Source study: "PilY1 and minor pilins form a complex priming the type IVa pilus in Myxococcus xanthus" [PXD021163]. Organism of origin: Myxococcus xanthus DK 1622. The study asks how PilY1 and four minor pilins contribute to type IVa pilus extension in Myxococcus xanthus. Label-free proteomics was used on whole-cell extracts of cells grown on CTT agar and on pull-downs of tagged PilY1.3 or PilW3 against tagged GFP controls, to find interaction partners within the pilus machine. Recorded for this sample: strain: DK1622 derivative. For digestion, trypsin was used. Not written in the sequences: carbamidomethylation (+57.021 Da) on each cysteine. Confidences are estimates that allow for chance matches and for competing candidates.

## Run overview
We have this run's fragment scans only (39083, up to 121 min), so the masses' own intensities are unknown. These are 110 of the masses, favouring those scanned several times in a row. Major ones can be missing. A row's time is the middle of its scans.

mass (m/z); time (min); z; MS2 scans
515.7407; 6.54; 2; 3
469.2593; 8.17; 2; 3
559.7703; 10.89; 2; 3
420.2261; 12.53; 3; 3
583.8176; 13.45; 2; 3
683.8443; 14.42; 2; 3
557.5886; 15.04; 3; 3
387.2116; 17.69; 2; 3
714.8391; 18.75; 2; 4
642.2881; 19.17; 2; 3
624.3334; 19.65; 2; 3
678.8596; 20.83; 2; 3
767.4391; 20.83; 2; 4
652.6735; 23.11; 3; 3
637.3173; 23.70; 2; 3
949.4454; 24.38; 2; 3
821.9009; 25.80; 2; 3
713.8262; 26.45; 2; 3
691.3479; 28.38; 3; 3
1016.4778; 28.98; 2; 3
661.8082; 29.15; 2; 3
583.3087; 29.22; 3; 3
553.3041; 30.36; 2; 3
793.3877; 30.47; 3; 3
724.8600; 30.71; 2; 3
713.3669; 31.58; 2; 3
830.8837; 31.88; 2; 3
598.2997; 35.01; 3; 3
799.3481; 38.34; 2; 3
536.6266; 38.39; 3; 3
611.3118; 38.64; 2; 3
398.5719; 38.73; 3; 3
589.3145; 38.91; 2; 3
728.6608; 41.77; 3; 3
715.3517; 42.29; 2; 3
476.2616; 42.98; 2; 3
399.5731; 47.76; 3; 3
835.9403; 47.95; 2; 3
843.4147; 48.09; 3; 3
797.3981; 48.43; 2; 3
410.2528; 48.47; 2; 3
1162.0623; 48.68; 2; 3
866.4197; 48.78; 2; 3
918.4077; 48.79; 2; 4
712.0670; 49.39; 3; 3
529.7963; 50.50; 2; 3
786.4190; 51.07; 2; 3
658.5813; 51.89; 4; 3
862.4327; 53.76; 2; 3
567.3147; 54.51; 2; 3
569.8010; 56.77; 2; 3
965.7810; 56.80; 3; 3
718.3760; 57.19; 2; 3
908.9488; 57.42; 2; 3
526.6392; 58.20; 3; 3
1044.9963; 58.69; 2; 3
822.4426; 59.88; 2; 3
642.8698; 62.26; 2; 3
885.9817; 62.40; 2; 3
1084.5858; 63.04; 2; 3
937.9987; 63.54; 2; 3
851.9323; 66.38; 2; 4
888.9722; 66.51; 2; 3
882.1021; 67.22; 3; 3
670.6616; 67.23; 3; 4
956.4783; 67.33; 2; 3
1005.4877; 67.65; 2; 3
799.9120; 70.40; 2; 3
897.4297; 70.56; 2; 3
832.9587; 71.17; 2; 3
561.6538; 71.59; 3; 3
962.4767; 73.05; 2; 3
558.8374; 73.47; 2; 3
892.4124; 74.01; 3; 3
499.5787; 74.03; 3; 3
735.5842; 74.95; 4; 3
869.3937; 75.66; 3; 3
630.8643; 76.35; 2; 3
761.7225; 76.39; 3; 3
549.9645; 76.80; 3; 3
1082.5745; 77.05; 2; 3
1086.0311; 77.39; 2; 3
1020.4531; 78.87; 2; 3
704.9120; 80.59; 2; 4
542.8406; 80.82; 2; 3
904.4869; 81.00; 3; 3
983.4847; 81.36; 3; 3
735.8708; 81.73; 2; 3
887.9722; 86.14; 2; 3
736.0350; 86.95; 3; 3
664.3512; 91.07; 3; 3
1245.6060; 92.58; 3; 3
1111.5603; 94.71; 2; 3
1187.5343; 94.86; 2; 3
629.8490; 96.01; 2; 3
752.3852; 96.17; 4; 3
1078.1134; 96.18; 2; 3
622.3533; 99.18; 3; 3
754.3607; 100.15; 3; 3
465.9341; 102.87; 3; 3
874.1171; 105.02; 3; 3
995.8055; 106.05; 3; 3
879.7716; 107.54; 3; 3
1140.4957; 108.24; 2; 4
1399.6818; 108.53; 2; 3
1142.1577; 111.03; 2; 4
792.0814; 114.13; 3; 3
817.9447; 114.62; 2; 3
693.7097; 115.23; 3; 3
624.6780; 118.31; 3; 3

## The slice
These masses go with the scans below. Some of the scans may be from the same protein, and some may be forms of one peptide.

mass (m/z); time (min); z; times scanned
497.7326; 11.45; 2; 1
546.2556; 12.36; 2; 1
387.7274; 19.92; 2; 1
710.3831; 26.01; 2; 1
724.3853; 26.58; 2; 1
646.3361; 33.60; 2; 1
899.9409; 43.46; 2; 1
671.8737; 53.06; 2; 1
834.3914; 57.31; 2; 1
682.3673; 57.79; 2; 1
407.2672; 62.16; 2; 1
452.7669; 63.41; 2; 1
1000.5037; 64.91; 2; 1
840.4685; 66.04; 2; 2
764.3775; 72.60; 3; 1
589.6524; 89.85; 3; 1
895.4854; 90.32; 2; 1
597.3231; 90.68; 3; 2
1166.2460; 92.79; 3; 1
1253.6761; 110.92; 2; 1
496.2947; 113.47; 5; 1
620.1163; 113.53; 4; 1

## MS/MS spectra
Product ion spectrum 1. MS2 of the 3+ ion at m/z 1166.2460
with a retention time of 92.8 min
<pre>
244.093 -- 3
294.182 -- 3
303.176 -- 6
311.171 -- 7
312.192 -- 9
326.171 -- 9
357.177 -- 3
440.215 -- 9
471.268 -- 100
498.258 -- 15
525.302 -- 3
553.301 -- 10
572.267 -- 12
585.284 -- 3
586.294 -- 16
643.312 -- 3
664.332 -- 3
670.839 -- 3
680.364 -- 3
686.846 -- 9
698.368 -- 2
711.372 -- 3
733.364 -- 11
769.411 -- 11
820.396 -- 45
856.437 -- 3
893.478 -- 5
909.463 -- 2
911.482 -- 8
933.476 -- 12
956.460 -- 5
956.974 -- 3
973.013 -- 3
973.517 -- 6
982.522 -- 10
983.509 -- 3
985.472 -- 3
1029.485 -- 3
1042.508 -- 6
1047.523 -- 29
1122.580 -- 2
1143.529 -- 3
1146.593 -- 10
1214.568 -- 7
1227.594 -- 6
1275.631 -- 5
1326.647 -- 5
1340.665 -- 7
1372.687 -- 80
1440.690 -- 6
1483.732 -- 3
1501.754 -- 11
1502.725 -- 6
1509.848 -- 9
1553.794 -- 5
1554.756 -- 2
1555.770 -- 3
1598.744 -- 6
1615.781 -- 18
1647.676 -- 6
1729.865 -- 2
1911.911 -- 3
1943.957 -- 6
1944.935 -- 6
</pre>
Call: NVPLTGESLASADANISQLNEPEVNISFDPAGAR
Match probability: 99%
Source protein: Protein translocase subunit SecD (secD, Q1D3B6)
Fragment annotation: 244.093 NE internal, 294.182 PLT-H2O internal, 303.176 y3, 311.171 b3, 312.192 PLT internal, 326.171 PEV internal, 357.177 LNE internal, 440.215 PEVN internal, 471.268 y5, 498.258 PLTGE internal, 525.302 b5, 553.301 PEVNI internal, 585.284 PLTGES internal, 586.294 y6, 686.846 y13++, 711.372 b7, 733.364 y7, 820.396 y8, 893.478 b9-H2O, 911.482 b9, 933.476 y9, 982.522 b10, 1047.523 y10, 1122.580 b12-H2O, 1146.593 y11, 1275.631 y12, 1326.647 b14, 1372.687 y13, 1440.690 b15, 1483.732 y14-H2O, 1553.794 b16, 1598.744 y15-NH3, 1615.781 y15, 1943.957 y18

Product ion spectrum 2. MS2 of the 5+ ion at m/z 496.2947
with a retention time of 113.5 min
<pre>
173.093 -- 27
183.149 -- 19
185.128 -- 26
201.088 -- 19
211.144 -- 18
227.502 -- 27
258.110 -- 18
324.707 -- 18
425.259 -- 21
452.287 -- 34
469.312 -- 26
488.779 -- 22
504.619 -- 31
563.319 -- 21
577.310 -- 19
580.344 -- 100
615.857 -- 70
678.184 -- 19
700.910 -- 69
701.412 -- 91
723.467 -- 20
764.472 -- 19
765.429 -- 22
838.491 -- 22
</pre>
Call: ALPLLQQLAEGLAAIHDKGIIHR
Match probability: 90%
Source protein: Serine/threonine-protein kinase pkn2 (pkn2, P54736)
Fragment annotation: 173.093 AE-CO internal, 183.149 LP-CO internal, 185.128 b2, 201.088 AE internal, 211.144 LP internal, 258.110 AEG internal, 425.259 y3, 452.287 PLLQ internal, 580.344 y10++, 615.857 y11++, 700.910 y13++, 701.412 y13++ isotope, 723.467 y6, 764.472 b7, 765.429 y14++, 838.491 y7

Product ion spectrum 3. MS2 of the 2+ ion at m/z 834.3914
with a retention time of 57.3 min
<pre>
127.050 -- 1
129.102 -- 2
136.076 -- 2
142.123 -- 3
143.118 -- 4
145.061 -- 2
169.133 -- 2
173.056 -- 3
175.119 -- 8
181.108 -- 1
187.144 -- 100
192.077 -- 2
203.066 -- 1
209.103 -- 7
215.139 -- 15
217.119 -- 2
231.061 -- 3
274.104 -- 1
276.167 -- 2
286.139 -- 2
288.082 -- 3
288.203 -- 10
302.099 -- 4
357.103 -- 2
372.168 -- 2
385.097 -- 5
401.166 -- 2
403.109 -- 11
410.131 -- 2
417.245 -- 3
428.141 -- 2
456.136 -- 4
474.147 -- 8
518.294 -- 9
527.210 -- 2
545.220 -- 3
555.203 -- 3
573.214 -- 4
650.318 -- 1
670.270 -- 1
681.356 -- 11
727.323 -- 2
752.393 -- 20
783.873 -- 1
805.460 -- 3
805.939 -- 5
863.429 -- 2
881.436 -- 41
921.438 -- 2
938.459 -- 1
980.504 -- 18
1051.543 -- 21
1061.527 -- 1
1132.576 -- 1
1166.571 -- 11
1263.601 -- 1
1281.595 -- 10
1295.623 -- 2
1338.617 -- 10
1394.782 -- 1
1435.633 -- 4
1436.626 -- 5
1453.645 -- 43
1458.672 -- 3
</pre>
Call: AHYEDLAEEAYSLR as its M+1 isotope
Match probability: 90%
Source protein: Serine/threonine-protein kinase pkn2 (pkn2, P54736)
Fragment annotation: 136.076 immonium Y, 175.119 y1, 181.108 a2, 209.103 b2, 288.203 y2, 372.168 b3, 921.438 y8-NH3, 938.459 y8, 1051.543 y9, 1166.571 y10, 1295.623 y11, 1458.672 y12

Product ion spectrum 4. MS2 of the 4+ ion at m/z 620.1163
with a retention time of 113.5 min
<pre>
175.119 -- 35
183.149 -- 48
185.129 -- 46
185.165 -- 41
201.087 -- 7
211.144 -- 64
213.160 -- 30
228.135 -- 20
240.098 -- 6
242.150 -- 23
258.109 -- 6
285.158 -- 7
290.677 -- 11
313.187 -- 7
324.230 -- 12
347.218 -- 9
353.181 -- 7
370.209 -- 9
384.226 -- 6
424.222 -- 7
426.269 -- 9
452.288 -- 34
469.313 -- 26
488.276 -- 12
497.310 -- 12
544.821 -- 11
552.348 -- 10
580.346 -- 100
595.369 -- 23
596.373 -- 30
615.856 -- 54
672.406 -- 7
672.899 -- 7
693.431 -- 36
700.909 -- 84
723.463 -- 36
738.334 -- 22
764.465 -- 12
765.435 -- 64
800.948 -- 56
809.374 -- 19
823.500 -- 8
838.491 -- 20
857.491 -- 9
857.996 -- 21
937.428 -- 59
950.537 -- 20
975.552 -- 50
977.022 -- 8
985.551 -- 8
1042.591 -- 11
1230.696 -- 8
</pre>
Same neutral mass as scan 2, in a different charge state and at about the same time. Shared peaks include that scan's b2, b7, y6, y7, y10++, y11++, y13++ and y14++.
Call: ALPLLQQLAEGLAAIHDKGIIHR
Match probability: 99%
Source protein: Serine/threonine-protein kinase pkn2 (pkn2, P54736)
Fragment annotation: 175.119 y1, 183.149 LP-CO internal, 185.129 b2, 201.087 AE internal, 211.144 LP internal, 240.098 AEG-H2O internal, 242.150 LQ internal, 258.109 AEG internal, 313.187 QLA internal, 324.230 LPL internal, 370.209 LQQ internal, 452.288 PLLQ internal, 488.276 y8++, 544.821 y9++, 580.346 y10++, 595.369 y5, 615.856 y11++, 672.406 y12++, 693.431 PLLQQL internal, 700.909 y13++, 723.463 y6, 764.465 b7, 765.435 y14++, 800.948 y15++, 838.491 y7, 857.491 y16++, 975.552 y8, 985.551 y18++, 1230.696 y11
Another precursor seems to contribute: LVGGVAVINVGAATETEMK (3+), giving 213.160 b2, 426.269 b5, 497.310 b6, 596.373 b7, 738.334 y6, 809.374 y7, 823.500 b9, 937.428 y9

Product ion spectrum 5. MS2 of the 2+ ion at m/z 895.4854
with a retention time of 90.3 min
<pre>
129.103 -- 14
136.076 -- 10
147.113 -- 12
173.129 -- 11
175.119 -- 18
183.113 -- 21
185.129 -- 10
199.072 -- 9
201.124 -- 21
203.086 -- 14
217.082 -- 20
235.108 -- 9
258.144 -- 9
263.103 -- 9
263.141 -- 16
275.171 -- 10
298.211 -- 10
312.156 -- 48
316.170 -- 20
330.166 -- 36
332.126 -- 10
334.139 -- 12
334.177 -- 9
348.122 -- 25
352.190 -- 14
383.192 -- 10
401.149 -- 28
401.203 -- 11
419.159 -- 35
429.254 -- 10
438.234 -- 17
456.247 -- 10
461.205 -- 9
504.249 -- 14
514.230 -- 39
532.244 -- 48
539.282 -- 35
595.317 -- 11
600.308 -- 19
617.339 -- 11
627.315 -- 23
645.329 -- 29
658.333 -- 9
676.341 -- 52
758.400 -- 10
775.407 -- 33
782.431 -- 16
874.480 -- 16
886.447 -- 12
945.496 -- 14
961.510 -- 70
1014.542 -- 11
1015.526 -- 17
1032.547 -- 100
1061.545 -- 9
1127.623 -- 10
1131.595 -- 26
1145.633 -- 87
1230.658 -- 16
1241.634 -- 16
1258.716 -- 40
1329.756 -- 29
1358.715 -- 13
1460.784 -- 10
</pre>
Call: LSEMALLASVVHTYQK
Match probability: 90%
Source protein: Propionyl-CoA carboxylase, alpha subunit (pccA, Q1DDA2)
Fragment annotation: 129.103 y1-H2O, 136.076 immonium Y, 147.113 y1, 173.129 a2, 183.113 b2-H2O, 185.129 AL internal, 199.072 SE-H2O internal, 201.124 b2, 203.086 MA internal, 217.082 SE internal, 258.144 y2-NH3, 275.171 y2, 298.211 ALL internal, 312.156 b3-H2O, 316.170 MAL internal, 330.166 b3, 332.126 EMA internal, 348.122 SEM internal, 419.159 SEMA internal, 429.254 MALL internal, 438.234 y3, 461.205 b4, 504.249 a5, 514.230 b5-H2O, 532.244 b5, 539.282 y4, 617.339 b12-H2O++, 627.315 b6-H2O, 645.329 b6, 658.333 y5-H2O, 676.341 y5, 775.407 y6, 874.480 y7, 961.510 y8, 1014.542 y9-H2O, 1015.526 y9-NH3, 1032.547 y9, 1127.623 y10-H2O, 1145.633 y10, 1258.716 y11, 1329.756 y12, 1460.784 y13

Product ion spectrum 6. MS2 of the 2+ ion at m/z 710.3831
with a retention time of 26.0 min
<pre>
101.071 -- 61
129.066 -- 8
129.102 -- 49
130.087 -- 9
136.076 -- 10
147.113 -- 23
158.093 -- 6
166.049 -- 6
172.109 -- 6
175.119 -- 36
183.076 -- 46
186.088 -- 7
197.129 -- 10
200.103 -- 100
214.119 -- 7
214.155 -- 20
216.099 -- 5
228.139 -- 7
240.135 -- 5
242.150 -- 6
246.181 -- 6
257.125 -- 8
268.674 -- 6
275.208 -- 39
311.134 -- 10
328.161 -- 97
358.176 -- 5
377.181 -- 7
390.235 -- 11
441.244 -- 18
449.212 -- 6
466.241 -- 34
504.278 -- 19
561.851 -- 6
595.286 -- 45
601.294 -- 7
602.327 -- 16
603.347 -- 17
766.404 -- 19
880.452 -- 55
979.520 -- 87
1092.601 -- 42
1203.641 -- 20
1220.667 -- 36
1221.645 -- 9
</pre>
Call: AQQIVNYVNDKK
Match probability: 99%
Source protein: Protein translocase subunit SecD (secD, Q1D3B6)
Fragment annotation: 101.071 immonium Q, 129.102 y1-H2O, 130.087 y1-NH3, 136.076 immonium Y, 147.113 y1, 172.109 a2, 183.076 b2-NH3, 200.103 b2, 214.119 VN internal, 214.155 QI-CO internal, 242.150 QI internal, 257.125 QQ internal, 275.208 y2, 311.134 b3-NH3, 328.161 b3, 377.181 VNY internal, 390.235 y3, 441.244 b4, 504.278 y4, 602.327 y10-NH3++, 603.347 y5, 766.404 y6, 880.452 y7, 979.520 y8, 1092.601 y9, 1203.641 y10-NH3, 1220.667 y10

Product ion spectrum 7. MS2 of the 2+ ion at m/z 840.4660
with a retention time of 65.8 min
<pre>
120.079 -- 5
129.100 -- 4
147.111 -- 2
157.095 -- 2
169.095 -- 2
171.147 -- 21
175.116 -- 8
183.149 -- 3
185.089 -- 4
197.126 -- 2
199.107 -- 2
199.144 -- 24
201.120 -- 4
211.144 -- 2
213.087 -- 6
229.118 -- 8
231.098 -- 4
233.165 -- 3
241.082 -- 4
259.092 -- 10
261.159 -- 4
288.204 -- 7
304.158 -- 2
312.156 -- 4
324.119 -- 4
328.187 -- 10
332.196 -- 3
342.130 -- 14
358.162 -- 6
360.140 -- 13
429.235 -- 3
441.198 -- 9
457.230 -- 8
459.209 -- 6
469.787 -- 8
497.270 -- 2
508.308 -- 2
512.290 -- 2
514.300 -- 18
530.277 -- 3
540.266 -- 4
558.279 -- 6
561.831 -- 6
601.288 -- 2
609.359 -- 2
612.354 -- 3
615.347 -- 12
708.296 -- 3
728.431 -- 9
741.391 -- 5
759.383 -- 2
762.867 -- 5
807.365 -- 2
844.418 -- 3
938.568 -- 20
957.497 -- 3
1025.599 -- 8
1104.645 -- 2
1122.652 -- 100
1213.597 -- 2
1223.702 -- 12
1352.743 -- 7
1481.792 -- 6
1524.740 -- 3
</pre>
Call: VVEETPSPILTPELR
Match probability: 99%
Source protein: Propionyl-CoA carboxylase, alpha subunit (pccA, Q1DDA2)
Fragment annotation: 171.147 a2, 175.116 y1, 183.149 PI-CO internal, 199.107 TP internal, 199.144 b2, 211.144 PI internal, 213.087 ET-H2O internal, 229.118 VE internal, 231.098 ET internal, 241.082 EE-H2O internal, 259.092 EE internal, 288.204 y2, 328.187 b3, 342.130 EET-H2O internal, 358.162 VEE internal, 360.140 EET internal, 429.235 a4, 457.230 b4, 459.209 VEET internal, 469.787 y8++, 497.270 y4-NH3, 514.300 y4, 540.266 b5-H2O, 558.279 b5, 561.831 y10++, 609.359 PSPILT internal, 612.354 y11++, 615.347 y5, 728.431 y6, 741.391 y13++, 938.568 y8, 1025.599 y9, 1104.645 y10-H2O, 1122.652 y10, 1223.702 y11, 1352.743 y12, 1481.792 y13

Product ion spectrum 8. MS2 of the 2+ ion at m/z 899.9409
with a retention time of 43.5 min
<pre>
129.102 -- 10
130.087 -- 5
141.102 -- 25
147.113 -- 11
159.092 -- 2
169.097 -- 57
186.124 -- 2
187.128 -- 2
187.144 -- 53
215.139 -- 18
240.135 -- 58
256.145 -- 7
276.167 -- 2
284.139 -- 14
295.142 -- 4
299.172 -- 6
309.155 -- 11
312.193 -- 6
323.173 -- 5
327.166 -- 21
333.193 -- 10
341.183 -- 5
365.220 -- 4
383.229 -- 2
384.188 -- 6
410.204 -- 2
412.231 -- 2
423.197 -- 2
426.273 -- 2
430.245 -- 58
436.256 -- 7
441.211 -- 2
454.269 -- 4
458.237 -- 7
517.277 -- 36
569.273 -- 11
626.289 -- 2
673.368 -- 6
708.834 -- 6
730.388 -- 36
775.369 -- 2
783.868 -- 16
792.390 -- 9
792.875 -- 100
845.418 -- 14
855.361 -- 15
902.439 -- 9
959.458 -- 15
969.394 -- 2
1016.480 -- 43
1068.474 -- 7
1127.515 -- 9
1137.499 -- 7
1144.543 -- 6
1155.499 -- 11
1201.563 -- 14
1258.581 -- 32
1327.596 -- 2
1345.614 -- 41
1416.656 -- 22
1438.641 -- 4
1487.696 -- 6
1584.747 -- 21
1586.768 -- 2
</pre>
Call: TLPAASGGQGGGN(deam)GGVSPWK
Match probability: 99%
Source protein: Propionyl-CoA carboxylase, alpha subunit (pccA, Q1DDA2)
Fragment annotation: 129.102 y1-H2O, 130.087 y1-NH3, 141.102 PA-CO internal, 147.113 y1, 159.092 immonium W, 169.097 PA internal, 187.144 a2, 215.139 b2, 240.135 PAA internal, 256.145 PW-CO internal, 284.139 PW internal, 312.193 b3, 327.166 PAAS internal, 333.193 y2, 341.183 GVSP internal, 365.220 b4-H2O, 383.229 b4, 384.188 PAASG internal, 426.273 a5, 430.245 y3, 436.256 b5-H2O, 441.211 PAASGG internal, 454.269 b5, 517.277 y4, 673.368 y6, 708.834 y16++, 730.388 y7, 783.868 y18-H2O++, 792.875 y18++, 845.418 y8, 902.439 y9, 959.458 y10, 1016.480 y11, 1127.515 y12-NH3, 1144.543 y12, 1201.563 y13, 1258.581 y14, 1327.596 y15-H2O, 1345.614 y15, 1416.656 y16, 1487.696 y17, 1584.747 y18

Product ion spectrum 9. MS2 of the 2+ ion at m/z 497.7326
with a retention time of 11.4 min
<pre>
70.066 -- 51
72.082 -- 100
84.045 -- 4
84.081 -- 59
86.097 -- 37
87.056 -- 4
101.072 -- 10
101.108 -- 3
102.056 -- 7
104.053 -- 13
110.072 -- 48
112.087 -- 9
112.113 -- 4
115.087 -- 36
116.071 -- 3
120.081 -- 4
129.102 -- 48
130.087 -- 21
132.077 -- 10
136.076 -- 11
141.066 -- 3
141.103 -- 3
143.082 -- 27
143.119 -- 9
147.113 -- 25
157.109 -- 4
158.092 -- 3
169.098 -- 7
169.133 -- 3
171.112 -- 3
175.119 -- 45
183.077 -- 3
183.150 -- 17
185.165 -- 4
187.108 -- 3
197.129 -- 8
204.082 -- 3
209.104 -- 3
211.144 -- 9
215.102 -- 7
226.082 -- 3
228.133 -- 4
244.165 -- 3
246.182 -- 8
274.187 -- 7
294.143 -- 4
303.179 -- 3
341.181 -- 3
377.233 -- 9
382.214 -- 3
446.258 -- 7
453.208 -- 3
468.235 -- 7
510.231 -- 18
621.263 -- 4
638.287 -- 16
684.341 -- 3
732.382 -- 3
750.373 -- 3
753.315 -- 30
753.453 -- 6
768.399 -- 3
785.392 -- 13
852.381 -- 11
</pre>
Call: AAVDQGYDR
Match probability: 99%
Source protein: Protein translocase subunit SecD (secD, Q1D3B6)
Fragment annotation: 72.082 immonium V, 84.045 immonium Q-NH3, 101.072 immonium Q, 112.087 immonium R-NH3, 115.087 a2, 136.076 immonium Y, 143.082 b2, 157.109 y1-H2O, 158.092 y1-NH3, 175.119 y1, 453.208 y3, 510.231 y4, 621.263 y5-NH3, 638.287 y5, 753.315 y6, 852.381 y7

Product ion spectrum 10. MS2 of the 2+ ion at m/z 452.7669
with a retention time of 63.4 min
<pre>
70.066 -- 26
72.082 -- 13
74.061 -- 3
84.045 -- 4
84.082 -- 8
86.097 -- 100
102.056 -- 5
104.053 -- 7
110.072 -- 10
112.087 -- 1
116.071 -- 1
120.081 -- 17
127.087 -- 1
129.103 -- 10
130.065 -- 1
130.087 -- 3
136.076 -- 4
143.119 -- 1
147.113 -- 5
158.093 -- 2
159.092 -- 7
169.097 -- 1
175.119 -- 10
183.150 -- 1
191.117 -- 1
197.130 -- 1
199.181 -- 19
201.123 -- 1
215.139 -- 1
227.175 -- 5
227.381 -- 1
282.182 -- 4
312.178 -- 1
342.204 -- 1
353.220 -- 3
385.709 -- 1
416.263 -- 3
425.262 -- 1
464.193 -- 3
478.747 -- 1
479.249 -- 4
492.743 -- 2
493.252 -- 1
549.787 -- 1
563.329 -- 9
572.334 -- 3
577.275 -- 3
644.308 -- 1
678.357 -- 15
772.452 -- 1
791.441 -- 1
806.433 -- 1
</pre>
Call: LLDFGIAR
Match probability: 95%
Source protein: Serine/threonine-protein kinase pkn2 (pkn2, P54736)
Fragment annotation: 86.097 immonium L/I, 112.087 immonium R-NH3, 120.081 immonium F, 158.093 y1-NH3, 175.119 y1, 199.181 a2, 227.175 b2, 342.204 b3, 416.263 y4, 563.329 y5, 678.357 y6, 791.441 y7

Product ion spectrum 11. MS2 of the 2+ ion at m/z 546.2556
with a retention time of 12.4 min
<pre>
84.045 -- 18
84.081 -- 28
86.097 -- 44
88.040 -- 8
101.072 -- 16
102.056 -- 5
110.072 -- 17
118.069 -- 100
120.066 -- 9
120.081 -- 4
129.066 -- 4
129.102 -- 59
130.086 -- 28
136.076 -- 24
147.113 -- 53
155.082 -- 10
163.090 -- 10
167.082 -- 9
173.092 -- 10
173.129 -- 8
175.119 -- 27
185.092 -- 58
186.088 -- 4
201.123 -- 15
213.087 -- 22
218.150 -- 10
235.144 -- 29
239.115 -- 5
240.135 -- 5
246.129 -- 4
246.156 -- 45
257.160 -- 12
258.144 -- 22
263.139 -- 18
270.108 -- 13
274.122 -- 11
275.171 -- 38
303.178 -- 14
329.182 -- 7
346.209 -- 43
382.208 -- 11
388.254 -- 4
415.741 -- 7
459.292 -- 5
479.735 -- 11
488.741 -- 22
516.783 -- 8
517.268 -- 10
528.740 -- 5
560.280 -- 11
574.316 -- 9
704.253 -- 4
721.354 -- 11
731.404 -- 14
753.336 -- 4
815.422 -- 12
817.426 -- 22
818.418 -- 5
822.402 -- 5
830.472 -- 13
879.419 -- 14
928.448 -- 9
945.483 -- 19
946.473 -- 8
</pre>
Call: DPGTM(ox)DAIQK
Match probability: 99%
Source protein: Protein translocase subunit SecD (secD, Q1D3B6)
Fragment annotation: 84.045 immonium Q-NH3, 84.081 immonium K-NH3, 86.097 immonium L/I, 88.040 a1, 101.072 immonium Q, 129.102 y1-H2O, 130.086 y1-NH3, 147.113 y1, 185.092 a2, 213.087 b2, 257.160 y2-H2O, 258.144 y2-NH3, 270.108 b3, 275.171 y2, 388.254 y3, 459.292 y4, 479.735 y9-H2O++, 488.741 y9++, 574.316 y5, 704.253 b7, 721.354 y6, 753.336 b8-CH4SO, 815.422 y8-CH4SO, 822.402 y7, 879.419 y8

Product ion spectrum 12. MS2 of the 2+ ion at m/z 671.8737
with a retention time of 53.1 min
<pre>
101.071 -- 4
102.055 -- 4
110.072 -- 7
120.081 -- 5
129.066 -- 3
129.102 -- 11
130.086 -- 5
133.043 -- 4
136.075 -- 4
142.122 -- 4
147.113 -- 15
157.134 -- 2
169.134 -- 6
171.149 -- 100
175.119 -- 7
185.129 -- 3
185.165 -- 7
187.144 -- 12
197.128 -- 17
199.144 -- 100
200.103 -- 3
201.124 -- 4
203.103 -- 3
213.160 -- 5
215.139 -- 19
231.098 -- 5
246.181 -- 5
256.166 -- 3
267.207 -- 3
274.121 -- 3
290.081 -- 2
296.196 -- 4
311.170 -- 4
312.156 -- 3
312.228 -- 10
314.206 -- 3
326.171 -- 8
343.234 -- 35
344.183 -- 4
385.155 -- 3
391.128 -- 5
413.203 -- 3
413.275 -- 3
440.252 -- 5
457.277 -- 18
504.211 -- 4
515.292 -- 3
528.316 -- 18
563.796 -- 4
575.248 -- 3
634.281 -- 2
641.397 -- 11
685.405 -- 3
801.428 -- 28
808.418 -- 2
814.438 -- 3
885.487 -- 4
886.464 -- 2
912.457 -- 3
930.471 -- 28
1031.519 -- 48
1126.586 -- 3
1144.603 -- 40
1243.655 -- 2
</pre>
Call: VVLTECIANPVK
Match probability: 99%
Source protein: Protein translocase subunit SecD (secD, Q1D3B6)
Fragment annotation: 102.055 immonium E, 129.102 y1-H2O, 130.086 y1-NH3, 133.043 immonium C(cam), 147.113 y1, 157.134 IA-CO internal, 169.134 PV-CO internal, 171.149 a2, 185.129 IA internal, 185.165 VL-CO internal, 187.144 LT-CO internal, 197.128 PV internal, 199.144 b2, 203.103 TE-CO internal, 213.160 VL internal, 215.139 LT internal, 231.098 TE internal, 246.181 y2, 274.121 CI internal, 290.081 EC internal, 296.196 VLT-H2O internal, 311.170 NPV internal, 312.228 b3, 314.206 VLT internal, 326.171 LTE-H2O internal, 343.234 y3, 344.183 LTE internal, 391.128 TEC internal, 413.275 b4, 440.252 y4-NH3, 457.277 y4, 504.211 LTEC internal, 528.316 y5, 563.796 y10-H2O++, 641.397 y6, 801.428 y7, 886.464 b8, 912.457 y8-H2O, 930.471 y8, 1031.519 y9, 1126.586 y10-H2O, 1144.603 y10

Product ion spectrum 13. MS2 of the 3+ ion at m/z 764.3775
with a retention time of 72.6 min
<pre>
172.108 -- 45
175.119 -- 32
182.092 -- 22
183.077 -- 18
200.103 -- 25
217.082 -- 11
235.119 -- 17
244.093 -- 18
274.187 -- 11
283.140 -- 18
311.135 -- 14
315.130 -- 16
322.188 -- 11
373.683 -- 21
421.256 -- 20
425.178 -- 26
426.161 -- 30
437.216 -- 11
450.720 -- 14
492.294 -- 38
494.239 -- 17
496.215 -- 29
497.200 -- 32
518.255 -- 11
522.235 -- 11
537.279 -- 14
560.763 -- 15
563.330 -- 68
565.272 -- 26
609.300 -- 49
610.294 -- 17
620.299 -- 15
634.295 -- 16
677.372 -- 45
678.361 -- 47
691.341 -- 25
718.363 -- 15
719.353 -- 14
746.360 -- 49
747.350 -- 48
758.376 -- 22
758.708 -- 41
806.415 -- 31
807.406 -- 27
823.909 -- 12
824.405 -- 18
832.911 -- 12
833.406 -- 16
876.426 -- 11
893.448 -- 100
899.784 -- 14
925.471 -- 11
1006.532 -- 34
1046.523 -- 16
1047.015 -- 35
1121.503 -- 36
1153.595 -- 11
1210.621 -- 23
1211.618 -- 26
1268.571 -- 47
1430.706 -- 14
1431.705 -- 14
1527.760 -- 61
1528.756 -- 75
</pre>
Call: QAGADAIHPGYGFLSENAAFVR
Match probability: 99%
Source protein: Propionyl-CoA carboxylase, alpha subunit (pccA, Q1DDA2)
Fragment annotation: 172.108 a2, 175.119 y1, 182.092 b2-H2O, 183.077 b2-NH3, 200.103 b2, 217.082 SE internal, 235.119 HP internal, 244.093 EN internal, 274.187 y2, 311.135 b4-NH3, 315.130 ENA internal, 322.188 AIH internal, 373.683 b8-H2O++, 421.256 y3, 425.178 b5-H2O, 426.161 b5-NH3, 437.216 DAIH internal, 450.720 b10-H2O++, 492.294 y4, 496.215 b6-H2O, 497.200 b6-NH3, 522.235 PGYGF internal, 560.763 b12-H2O++, 563.330 y5, 609.300 b7-H2O, 634.295 b13-H2O++, 677.372 y6, 746.360 b8-H2O, 747.350 b8-NH3, 758.376 precursor-H2O+++, 758.708 precursor-NH3+++, 806.415 y7, 823.909 y15-H2O++, 824.405 y15-NH3++, 832.911 y15++, 833.406 y15++ isotope, 876.426 y8-NH3, 893.448 y8, 1006.532 y9, 1046.523 y20++, 1121.503 b12-NH3, 1153.595 y10, 1210.621 y11, 1211.618 y11 isotope, 1268.571 b13-NH3, 1430.706 y13, 1431.705 y13 isotope, 1527.760 y14, 1528.756 y14 isotope

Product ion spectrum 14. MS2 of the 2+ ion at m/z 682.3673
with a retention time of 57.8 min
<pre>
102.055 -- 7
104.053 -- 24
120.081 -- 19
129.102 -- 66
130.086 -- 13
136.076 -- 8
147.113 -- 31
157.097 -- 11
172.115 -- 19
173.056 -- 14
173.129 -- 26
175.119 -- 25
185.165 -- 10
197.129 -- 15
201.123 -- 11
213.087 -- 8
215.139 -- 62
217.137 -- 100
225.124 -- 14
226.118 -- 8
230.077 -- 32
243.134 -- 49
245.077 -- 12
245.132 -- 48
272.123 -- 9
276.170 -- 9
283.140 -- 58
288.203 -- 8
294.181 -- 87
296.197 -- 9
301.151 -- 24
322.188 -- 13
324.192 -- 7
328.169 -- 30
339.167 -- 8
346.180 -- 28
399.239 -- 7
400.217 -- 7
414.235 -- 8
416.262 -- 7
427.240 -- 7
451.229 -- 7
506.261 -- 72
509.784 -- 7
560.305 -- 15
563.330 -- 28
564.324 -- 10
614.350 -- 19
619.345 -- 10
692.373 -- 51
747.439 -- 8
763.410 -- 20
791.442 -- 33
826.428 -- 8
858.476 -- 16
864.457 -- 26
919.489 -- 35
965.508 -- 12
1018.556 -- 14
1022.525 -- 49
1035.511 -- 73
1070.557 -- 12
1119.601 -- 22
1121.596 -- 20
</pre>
Call: ELVGTTAQLEFR
Match probability: 99%
Source protein: Protein translocase subunit SecD (secD, Q1D3B6)
Fragment annotation: 102.055 a1, 120.081 immonium F, 175.119 y1, 215.139 a2, 225.124 b2-H2O, 243.134 b2, 283.140 TAQ-H2O internal, 301.151 TAQ internal, 322.188 y2, 324.192 b3-H2O, 414.235 TAQL internal, 451.229 y3, 692.373 y5, 763.410 y6, 864.457 y7, 965.508 y8, 1022.525 y9, 1121.596 y10
Another precursor seems to contribute: GDGVDEVEFQLR (2+), giving 173.056 b2, 230.077 b3, 288.203 y2, 416.262 y3, 563.330 y4, 791.442 y6, 1035.511 y8

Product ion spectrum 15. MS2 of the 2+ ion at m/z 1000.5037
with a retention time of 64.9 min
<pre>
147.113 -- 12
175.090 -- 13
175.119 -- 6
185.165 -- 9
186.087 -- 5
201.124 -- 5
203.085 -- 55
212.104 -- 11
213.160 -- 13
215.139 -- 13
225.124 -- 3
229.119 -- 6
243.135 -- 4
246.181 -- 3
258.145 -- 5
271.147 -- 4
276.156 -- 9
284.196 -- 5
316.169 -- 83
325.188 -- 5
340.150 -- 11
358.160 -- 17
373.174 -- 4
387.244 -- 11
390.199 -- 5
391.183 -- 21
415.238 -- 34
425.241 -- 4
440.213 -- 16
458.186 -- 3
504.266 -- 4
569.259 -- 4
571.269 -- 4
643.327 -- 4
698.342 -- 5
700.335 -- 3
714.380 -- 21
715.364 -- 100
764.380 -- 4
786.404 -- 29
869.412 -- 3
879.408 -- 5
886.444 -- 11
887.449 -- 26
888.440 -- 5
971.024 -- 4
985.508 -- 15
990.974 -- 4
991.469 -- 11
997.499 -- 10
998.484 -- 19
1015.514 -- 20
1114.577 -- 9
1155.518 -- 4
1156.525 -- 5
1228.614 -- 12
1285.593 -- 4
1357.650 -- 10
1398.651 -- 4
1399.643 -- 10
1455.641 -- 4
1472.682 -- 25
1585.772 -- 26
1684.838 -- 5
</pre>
Call: MAIVLDENVQTAPNIN(deam)EK
Match probability: 95%
Source protein: Protein translocase subunit SecD (secD, Q1D3B6)
Fragment annotation: 147.113 y1, 175.090 a2, 185.165 IV-CO internal, 201.124 LD-CO internal, 203.085 b2, 212.104 PN internal, 213.160 IV internal, 229.119 LD internal, 258.145 y2-H2O, 276.156 y2, 284.196 AIV internal, 316.169 b3, 325.188 PNI internal, 340.150 LDE-H2O internal, 358.160 LDE internal, 373.174 y3-H2O, 387.244 a4, 391.183 y3, 415.238 b4, 440.213 PNIN(deam) internal, 458.186 DENV internal, 504.266 y4, 569.259 PNIN(deam)E internal, 698.342 y6-NH3, 715.364 y6, 786.404 y7, 869.412 b8-NH3, 886.444 b8, 887.449 y8, 985.508 b9, 997.499 y9-H2O, 998.484 y9-NH3, 1015.514 y9, 1114.577 y10, 1228.614 y11, 1357.650 y12, 1455.641 y13-NH3, 1472.682 y13, 1585.772 y14, 1684.838 y15

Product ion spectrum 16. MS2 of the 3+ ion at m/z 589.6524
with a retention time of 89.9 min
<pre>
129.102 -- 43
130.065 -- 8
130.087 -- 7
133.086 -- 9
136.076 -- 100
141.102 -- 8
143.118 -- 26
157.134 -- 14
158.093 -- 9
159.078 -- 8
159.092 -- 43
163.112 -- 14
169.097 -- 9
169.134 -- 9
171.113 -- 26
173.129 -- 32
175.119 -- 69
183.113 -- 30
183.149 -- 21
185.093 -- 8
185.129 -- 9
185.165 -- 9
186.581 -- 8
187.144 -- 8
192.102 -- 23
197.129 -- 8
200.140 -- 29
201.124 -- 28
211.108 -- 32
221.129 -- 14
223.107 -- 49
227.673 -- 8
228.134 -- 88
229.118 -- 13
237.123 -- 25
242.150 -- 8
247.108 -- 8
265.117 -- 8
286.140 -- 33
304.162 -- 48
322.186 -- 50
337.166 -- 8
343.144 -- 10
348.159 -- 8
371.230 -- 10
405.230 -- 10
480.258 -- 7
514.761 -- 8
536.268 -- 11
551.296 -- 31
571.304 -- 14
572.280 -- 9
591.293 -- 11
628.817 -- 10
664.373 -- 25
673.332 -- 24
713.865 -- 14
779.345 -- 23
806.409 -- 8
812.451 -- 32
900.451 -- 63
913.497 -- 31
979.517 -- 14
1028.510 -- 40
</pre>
Call: LNLGLDLQGGIHMVMR
Match probability: 99%
Source protein: Protein translocase subunit SecD (secD, Q1D3B6)
Fragment annotation: 158.093 y1-NH3, 175.119 y1, 200.140 a2, 211.108 b2-NH3, 228.134 b2, 286.140 GLD internal, 337.166 y5++, 405.230 y3, 514.761 y9++, 536.268 y4, 571.304 y10++, 628.817 y11++, 673.332 y5, 713.865 y13++, 900.451 y8, 1028.510 y9

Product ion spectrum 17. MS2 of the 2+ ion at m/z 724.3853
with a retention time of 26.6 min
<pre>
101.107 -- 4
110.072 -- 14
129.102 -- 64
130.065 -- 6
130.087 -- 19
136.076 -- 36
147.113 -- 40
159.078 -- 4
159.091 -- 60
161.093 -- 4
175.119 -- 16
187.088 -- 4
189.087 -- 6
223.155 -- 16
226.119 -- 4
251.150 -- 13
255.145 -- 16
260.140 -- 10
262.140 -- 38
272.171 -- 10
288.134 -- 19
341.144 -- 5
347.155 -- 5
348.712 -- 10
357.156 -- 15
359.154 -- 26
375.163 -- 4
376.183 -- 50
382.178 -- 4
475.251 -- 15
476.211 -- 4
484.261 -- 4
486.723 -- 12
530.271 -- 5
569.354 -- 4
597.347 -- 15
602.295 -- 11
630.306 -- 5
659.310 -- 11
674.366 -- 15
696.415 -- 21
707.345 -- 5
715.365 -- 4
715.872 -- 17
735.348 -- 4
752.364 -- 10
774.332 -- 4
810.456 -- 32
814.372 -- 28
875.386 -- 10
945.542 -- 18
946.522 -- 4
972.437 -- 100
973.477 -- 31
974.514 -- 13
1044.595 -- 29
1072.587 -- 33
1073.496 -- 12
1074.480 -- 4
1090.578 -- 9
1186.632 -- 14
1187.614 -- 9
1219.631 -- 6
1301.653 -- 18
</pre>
Call: RAQQIVNYVNDK
Match probability: 99%
Source protein: Protein translocase subunit SecD (secD, Q1D3B6)
Fragment annotation: 101.107 immonium K, 129.102 y1-H2O, 130.087 y1-NH3, 136.076 immonium Y, 147.113 y1, 262.140 y2, 348.712 b6++, 359.154 y3-NH3, 376.183 y3, 475.251 y4, 484.261 b4, 569.354 a5, 597.347 b5, 696.415 b6, 715.872 precursor-NH3++, 752.364 y6, 810.456 b7, 1044.595 a9, 1072.587 b9, 1186.632 b10, 1301.653 b11
Another precursor seems to contribute: STWTPTDESGNPR (2+), giving 175.119 y1, 189.087 b2, 272.171 y2, 375.163 b3, 476.211 b4, 530.271 y5, 659.310 y6, 875.386 y8, 972.437 y9

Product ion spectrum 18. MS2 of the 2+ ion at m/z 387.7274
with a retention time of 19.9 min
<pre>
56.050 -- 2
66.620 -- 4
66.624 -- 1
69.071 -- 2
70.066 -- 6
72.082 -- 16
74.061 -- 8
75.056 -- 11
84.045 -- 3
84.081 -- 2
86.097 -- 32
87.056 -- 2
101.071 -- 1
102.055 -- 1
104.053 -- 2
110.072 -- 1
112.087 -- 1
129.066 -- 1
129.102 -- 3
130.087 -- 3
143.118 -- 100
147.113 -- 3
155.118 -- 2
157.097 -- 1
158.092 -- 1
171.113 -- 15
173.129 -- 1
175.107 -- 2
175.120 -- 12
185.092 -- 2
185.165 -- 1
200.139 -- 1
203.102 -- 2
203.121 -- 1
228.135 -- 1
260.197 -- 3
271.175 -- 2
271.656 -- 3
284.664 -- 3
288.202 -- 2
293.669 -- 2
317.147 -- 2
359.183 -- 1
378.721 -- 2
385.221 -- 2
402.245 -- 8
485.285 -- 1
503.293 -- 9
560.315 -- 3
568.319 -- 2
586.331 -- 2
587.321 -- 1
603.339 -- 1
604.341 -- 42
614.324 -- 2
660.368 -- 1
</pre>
Call: GITTNIR
Match probability: 99%
Source protein: Propionyl-CoA carboxylase, alpha subunit (pccA, Q1DDA2)
Fragment annotation: 74.061 immonium T, 86.097 immonium L/I, 87.056 immonium N, 112.087 immonium R-NH3, 143.118 a2, 158.092 y1-NH3, 171.113 b2, 175.107 TT-CO internal, 175.120 y1, 185.092 TT-H2O internal, 200.139 NI-CO internal, 203.102 TT internal, 228.135 NI internal, 271.175 y2-NH3, 288.202 y2, 293.669 y5-H2O++, 317.147 TTN internal, 378.721 precursor-H2O++, 385.221 y3-NH3, 402.245 y3, 485.285 y4-H2O, 503.293 y4, 586.331 y5-H2O, 604.341 y5

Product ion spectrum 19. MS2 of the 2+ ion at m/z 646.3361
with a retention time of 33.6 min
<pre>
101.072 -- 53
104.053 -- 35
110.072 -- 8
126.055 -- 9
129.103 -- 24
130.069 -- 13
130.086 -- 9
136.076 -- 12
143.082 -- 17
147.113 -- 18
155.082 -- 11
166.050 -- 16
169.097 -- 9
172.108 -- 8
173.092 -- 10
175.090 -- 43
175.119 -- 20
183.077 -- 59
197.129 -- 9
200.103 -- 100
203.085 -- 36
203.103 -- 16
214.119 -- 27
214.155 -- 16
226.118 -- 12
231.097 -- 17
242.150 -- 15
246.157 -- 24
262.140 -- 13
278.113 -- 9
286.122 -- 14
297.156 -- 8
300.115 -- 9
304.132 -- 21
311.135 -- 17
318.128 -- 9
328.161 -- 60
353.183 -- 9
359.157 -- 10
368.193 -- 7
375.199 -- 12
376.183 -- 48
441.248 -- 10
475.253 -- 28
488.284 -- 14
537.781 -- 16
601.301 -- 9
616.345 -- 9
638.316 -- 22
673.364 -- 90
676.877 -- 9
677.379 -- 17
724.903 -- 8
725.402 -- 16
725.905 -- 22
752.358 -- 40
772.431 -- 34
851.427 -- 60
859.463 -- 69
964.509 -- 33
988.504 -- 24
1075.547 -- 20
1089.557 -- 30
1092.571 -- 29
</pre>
Relative to scan 6, the neutral mass is about 128.09 Da lighter. Shared peaks include scan 6's b2, b3, b4 and y1. Shifted by that mass: scan 6's y3 to 262.140 (y2 here), y4 to 376.183 (y3 here), y5 to 475.253 (y4 here), y6 to 638.316 (y5 here), y7 to 752.358 (y6 here).
Call: AQQIVNYVNDK
Match probability: 99%
Source protein: Protein translocase subunit SecD (secD, Q1D3B6)
Fragment annotation: 101.072 immonium Q, 129.103 y1-H2O, 130.086 y1-NH3, 136.076 immonium Y, 147.113 y1, 172.108 a2, 183.077 b2-NH3, 200.103 b2, 214.119 VN internal, 214.155 QI-CO internal, 242.150 QI internal, 262.140 y2, 278.113 NY internal, 311.135 b3-NH3, 328.161 b3, 359.157 y3-NH3, 376.183 y3, 441.248 b4, 475.253 y4, 537.781 y9-H2O++, 638.316 y5, 752.358 y6, 851.427 y7, 964.509 y8, 1075.547 y9-NH3, 1092.571 y9
Another precursor seems to contribute: MATESVGQLEAR (2+), giving 175.119 y1, 203.085 b2, 246.157 y2, 304.132 b3, 375.199 y3, 488.284 y4, 616.345 y5, 673.364 y6, 772.431 y7, 859.463 y8, 988.504 y9, 1089.557 y10

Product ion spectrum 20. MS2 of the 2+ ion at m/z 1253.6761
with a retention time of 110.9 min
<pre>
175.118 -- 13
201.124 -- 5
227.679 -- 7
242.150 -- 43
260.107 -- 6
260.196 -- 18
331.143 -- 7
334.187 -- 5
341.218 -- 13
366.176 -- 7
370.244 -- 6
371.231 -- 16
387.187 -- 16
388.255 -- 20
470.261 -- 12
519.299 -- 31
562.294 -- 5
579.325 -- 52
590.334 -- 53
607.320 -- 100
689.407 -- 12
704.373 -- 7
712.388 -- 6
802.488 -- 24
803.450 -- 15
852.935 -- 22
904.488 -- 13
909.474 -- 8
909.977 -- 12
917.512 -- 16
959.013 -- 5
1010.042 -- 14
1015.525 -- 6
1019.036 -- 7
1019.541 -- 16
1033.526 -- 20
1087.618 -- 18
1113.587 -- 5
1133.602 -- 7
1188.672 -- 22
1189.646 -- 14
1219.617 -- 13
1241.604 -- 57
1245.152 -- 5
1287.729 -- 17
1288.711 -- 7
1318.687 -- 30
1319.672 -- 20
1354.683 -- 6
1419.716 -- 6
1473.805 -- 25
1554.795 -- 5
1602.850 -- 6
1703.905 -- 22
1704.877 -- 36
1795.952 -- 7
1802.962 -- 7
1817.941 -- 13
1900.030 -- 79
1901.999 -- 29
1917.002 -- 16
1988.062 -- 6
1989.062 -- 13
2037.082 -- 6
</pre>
Call: LQVEHPVTEWVTGLDLVAMQIK
Match probability: 99%
Source protein: Propionyl-CoA carboxylase, alpha subunit (pccA, Q1DDA2)
Fragment annotation: 201.124 VT internal, 242.150 b2, 260.107 MQ internal, 260.196 y2, 331.143 AMQ internal, 334.187 HPV internal, 341.218 b3, 366.176 VEH internal, 370.244 y3-H2O, 371.231 y3-NH3, 387.187 TGLD internal, 388.255 y3, 470.261 b4, 519.299 y4, 579.325 a5, 590.334 y5, 607.320 b5, 689.407 y6, 704.373 b6, 802.488 y7, 803.450 b7, 852.935 b15++, 904.488 b8, 909.474 b16++, 909.977 b16++ isotope, 917.512 y8, 959.013 b17++, 1010.042 y18-H2O++, 1015.525 b9-H2O, 1019.036 y18++, 1019.541 y18++ isotope, 1033.526 b9, 1087.618 y10, 1188.672 y11, 1219.617 b10, 1245.152 precursor-NH3++, 1287.729 y12, 1318.687 b11, 1419.716 b12, 1473.805 y13, 1602.850 y14, 1703.905 y15, 1704.877 b15, 1802.962 y16, 1817.941 b16, 1900.030 y17, 1917.002 b17, 1988.062 b18, 1989.062 b18 isotope, 2037.082 y18

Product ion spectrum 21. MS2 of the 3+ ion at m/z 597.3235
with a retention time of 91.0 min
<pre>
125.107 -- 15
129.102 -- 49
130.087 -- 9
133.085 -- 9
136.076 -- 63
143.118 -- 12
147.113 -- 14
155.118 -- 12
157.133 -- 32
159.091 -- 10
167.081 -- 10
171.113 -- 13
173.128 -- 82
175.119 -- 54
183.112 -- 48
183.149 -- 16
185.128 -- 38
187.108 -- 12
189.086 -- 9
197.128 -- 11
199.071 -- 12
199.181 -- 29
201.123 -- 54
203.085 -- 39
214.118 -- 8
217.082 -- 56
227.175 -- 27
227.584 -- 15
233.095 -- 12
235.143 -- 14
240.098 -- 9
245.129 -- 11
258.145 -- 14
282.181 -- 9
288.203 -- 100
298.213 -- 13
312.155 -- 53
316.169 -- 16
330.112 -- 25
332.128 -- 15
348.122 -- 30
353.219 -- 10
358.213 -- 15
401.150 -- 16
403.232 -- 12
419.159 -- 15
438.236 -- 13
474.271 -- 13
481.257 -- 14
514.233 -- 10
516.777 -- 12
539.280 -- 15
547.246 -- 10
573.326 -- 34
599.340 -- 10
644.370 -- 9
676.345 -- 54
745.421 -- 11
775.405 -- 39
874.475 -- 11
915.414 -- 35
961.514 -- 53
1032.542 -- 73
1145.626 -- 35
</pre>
The same neutral mass as scan 5, at another charge. The peaks in common include that scan's y3, y4, y5, y6, y7, y8, y9 and y10.
Call: LSEMALLASVVHTYQK
Match probability: 99%
Source protein: Propionyl-CoA carboxylase, alpha subunit (pccA, Q1DDA2)
Fragment annotation: 129.102 y1-H2O, 130.087 y1-NH3, 136.076 immonium Y, 147.113 y1, 157.133 AL-CO internal, 173.128 a2, 183.112 b2-H2O, 185.128 AL internal, 187.108 SV internal, 189.086 SE-CO internal, 199.071 SE-H2O internal, 199.181 LL-CO internal, 201.123 b2, 203.085 MA internal, 217.082 SE internal, 227.175 LL internal, 258.145 y2-NH3, 298.213 ALL internal, 312.155 b3-H2O, 316.169 MAL internal, 330.112 SEM-H2O internal, 332.128 EMA internal, 348.122 SEM internal, 419.159 SEMA internal, 438.236 y3, 481.257 y8++, 514.233 b5-H2O, 516.777 y9++, 539.280 y4, 573.326 y10++, 676.345 y5, 775.405 y6, 874.475 y7, 961.514 y8, 1032.542 y9, 1145.626 y10

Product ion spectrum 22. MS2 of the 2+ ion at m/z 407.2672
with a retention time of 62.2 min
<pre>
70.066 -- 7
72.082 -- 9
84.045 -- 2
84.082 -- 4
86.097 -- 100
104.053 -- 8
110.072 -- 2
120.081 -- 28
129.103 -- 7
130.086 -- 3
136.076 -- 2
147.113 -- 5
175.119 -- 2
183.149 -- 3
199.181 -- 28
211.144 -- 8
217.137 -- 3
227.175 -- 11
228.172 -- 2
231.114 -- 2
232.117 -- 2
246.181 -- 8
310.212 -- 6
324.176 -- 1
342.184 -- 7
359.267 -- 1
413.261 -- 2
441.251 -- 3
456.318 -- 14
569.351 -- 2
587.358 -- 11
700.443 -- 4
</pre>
Call: LLMPLVK
Match probability: 99%
Source protein: Serine/threonine-protein kinase pkn2 (pkn2, P54736)
Fragment annotation: 70.066 immonium P, 72.082 immonium V, 84.082 immonium K-NH3, 86.097 immonium L/I, 104.053 immonium M, 129.103 y1-H2O, 130.086 y1-NH3, 147.113 y1, 183.149 PL-CO internal, 199.181 a2, 211.144 PL internal, 227.175 b2, 228.172 y2-H2O, 246.181 y2, 310.212 PLV internal, 342.184 LMP internal, 359.267 y3, 441.251 MPLV internal, 456.318 y4, 587.358 y5, 700.443 y6

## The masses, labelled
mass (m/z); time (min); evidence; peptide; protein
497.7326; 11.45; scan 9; AAVDQGYDR; secD
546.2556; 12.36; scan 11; DPGTM(ox)DAIQK; secD
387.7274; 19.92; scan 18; GITTNIR; pccA
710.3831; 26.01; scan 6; AQQIVNYVNDKK; secD
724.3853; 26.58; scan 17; RAQQIVNYVNDK; secD
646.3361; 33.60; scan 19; AQQIVNYVNDK; secD
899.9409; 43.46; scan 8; TLPAASGGQGGGN(deam)GGVSPWK; pccA
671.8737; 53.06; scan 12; VVLTECIANPVK; secD
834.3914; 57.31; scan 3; AHYEDLAEEAYSLR as its M+1 isotope; pkn2
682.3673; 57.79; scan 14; ELVGTTAQLEFR; secD
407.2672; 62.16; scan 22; LLMPLVK; pkn2
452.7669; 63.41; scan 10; LLDFGIAR; pkn2
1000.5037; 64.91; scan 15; MAIVLDENVQTAPNIN(deam)EK; secD
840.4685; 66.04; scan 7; VVEETPSPILTPELR; pccA
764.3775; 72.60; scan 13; QAGADAIHPGYGFLSENAAFVR; pccA
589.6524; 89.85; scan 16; LNLGLDLQGGIHMVMR; secD
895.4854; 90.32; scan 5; LSEMALLASVVHTYQK; pccA
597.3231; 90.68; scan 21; LSEMALLASVVHTYQK; pccA
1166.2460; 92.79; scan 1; NVPLTGESLASADANISQLNEPEVNISFDPAGAR; secD
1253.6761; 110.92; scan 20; LQVEHPVTEWVTGLDLVAMQIK; pccA
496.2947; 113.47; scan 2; ALPLLQQLAEGLAAIHDKGIIHR; pkn2
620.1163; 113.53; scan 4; ALPLLQQLAEGLAAIHDKGIIHR; pkn2

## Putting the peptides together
- Scans 1, 6, 9, 11, 12, 14, 15, 16, 17 and 19: 10 peptides of Protein translocase subunit SecD (secD, Q1D3B6). These scans cover residues 59-74, 88-100, 121-130, 210-221, 278-289, 304-337, 351-368 and 515-523 of its 590 residues.
- Scans 2, 3, 4, 10 and 22: 4 peptides of Serine/threonine-protein kinase pkn2 (pkn2, P54736). These scans cover residues 112-134, 154-161, 427-433 and 728-741 of its 830 residues.
- Scans 5, 7, 8, 13, 18, 20 and 21: 6 peptides of Propionyl-CoA carboxylase, alpha subunit (pccA, Q1DDA2). These scans cover residues 74-95, 240-254, 295-316, 415-421, 457-472 and 479-498 of its 505 residues.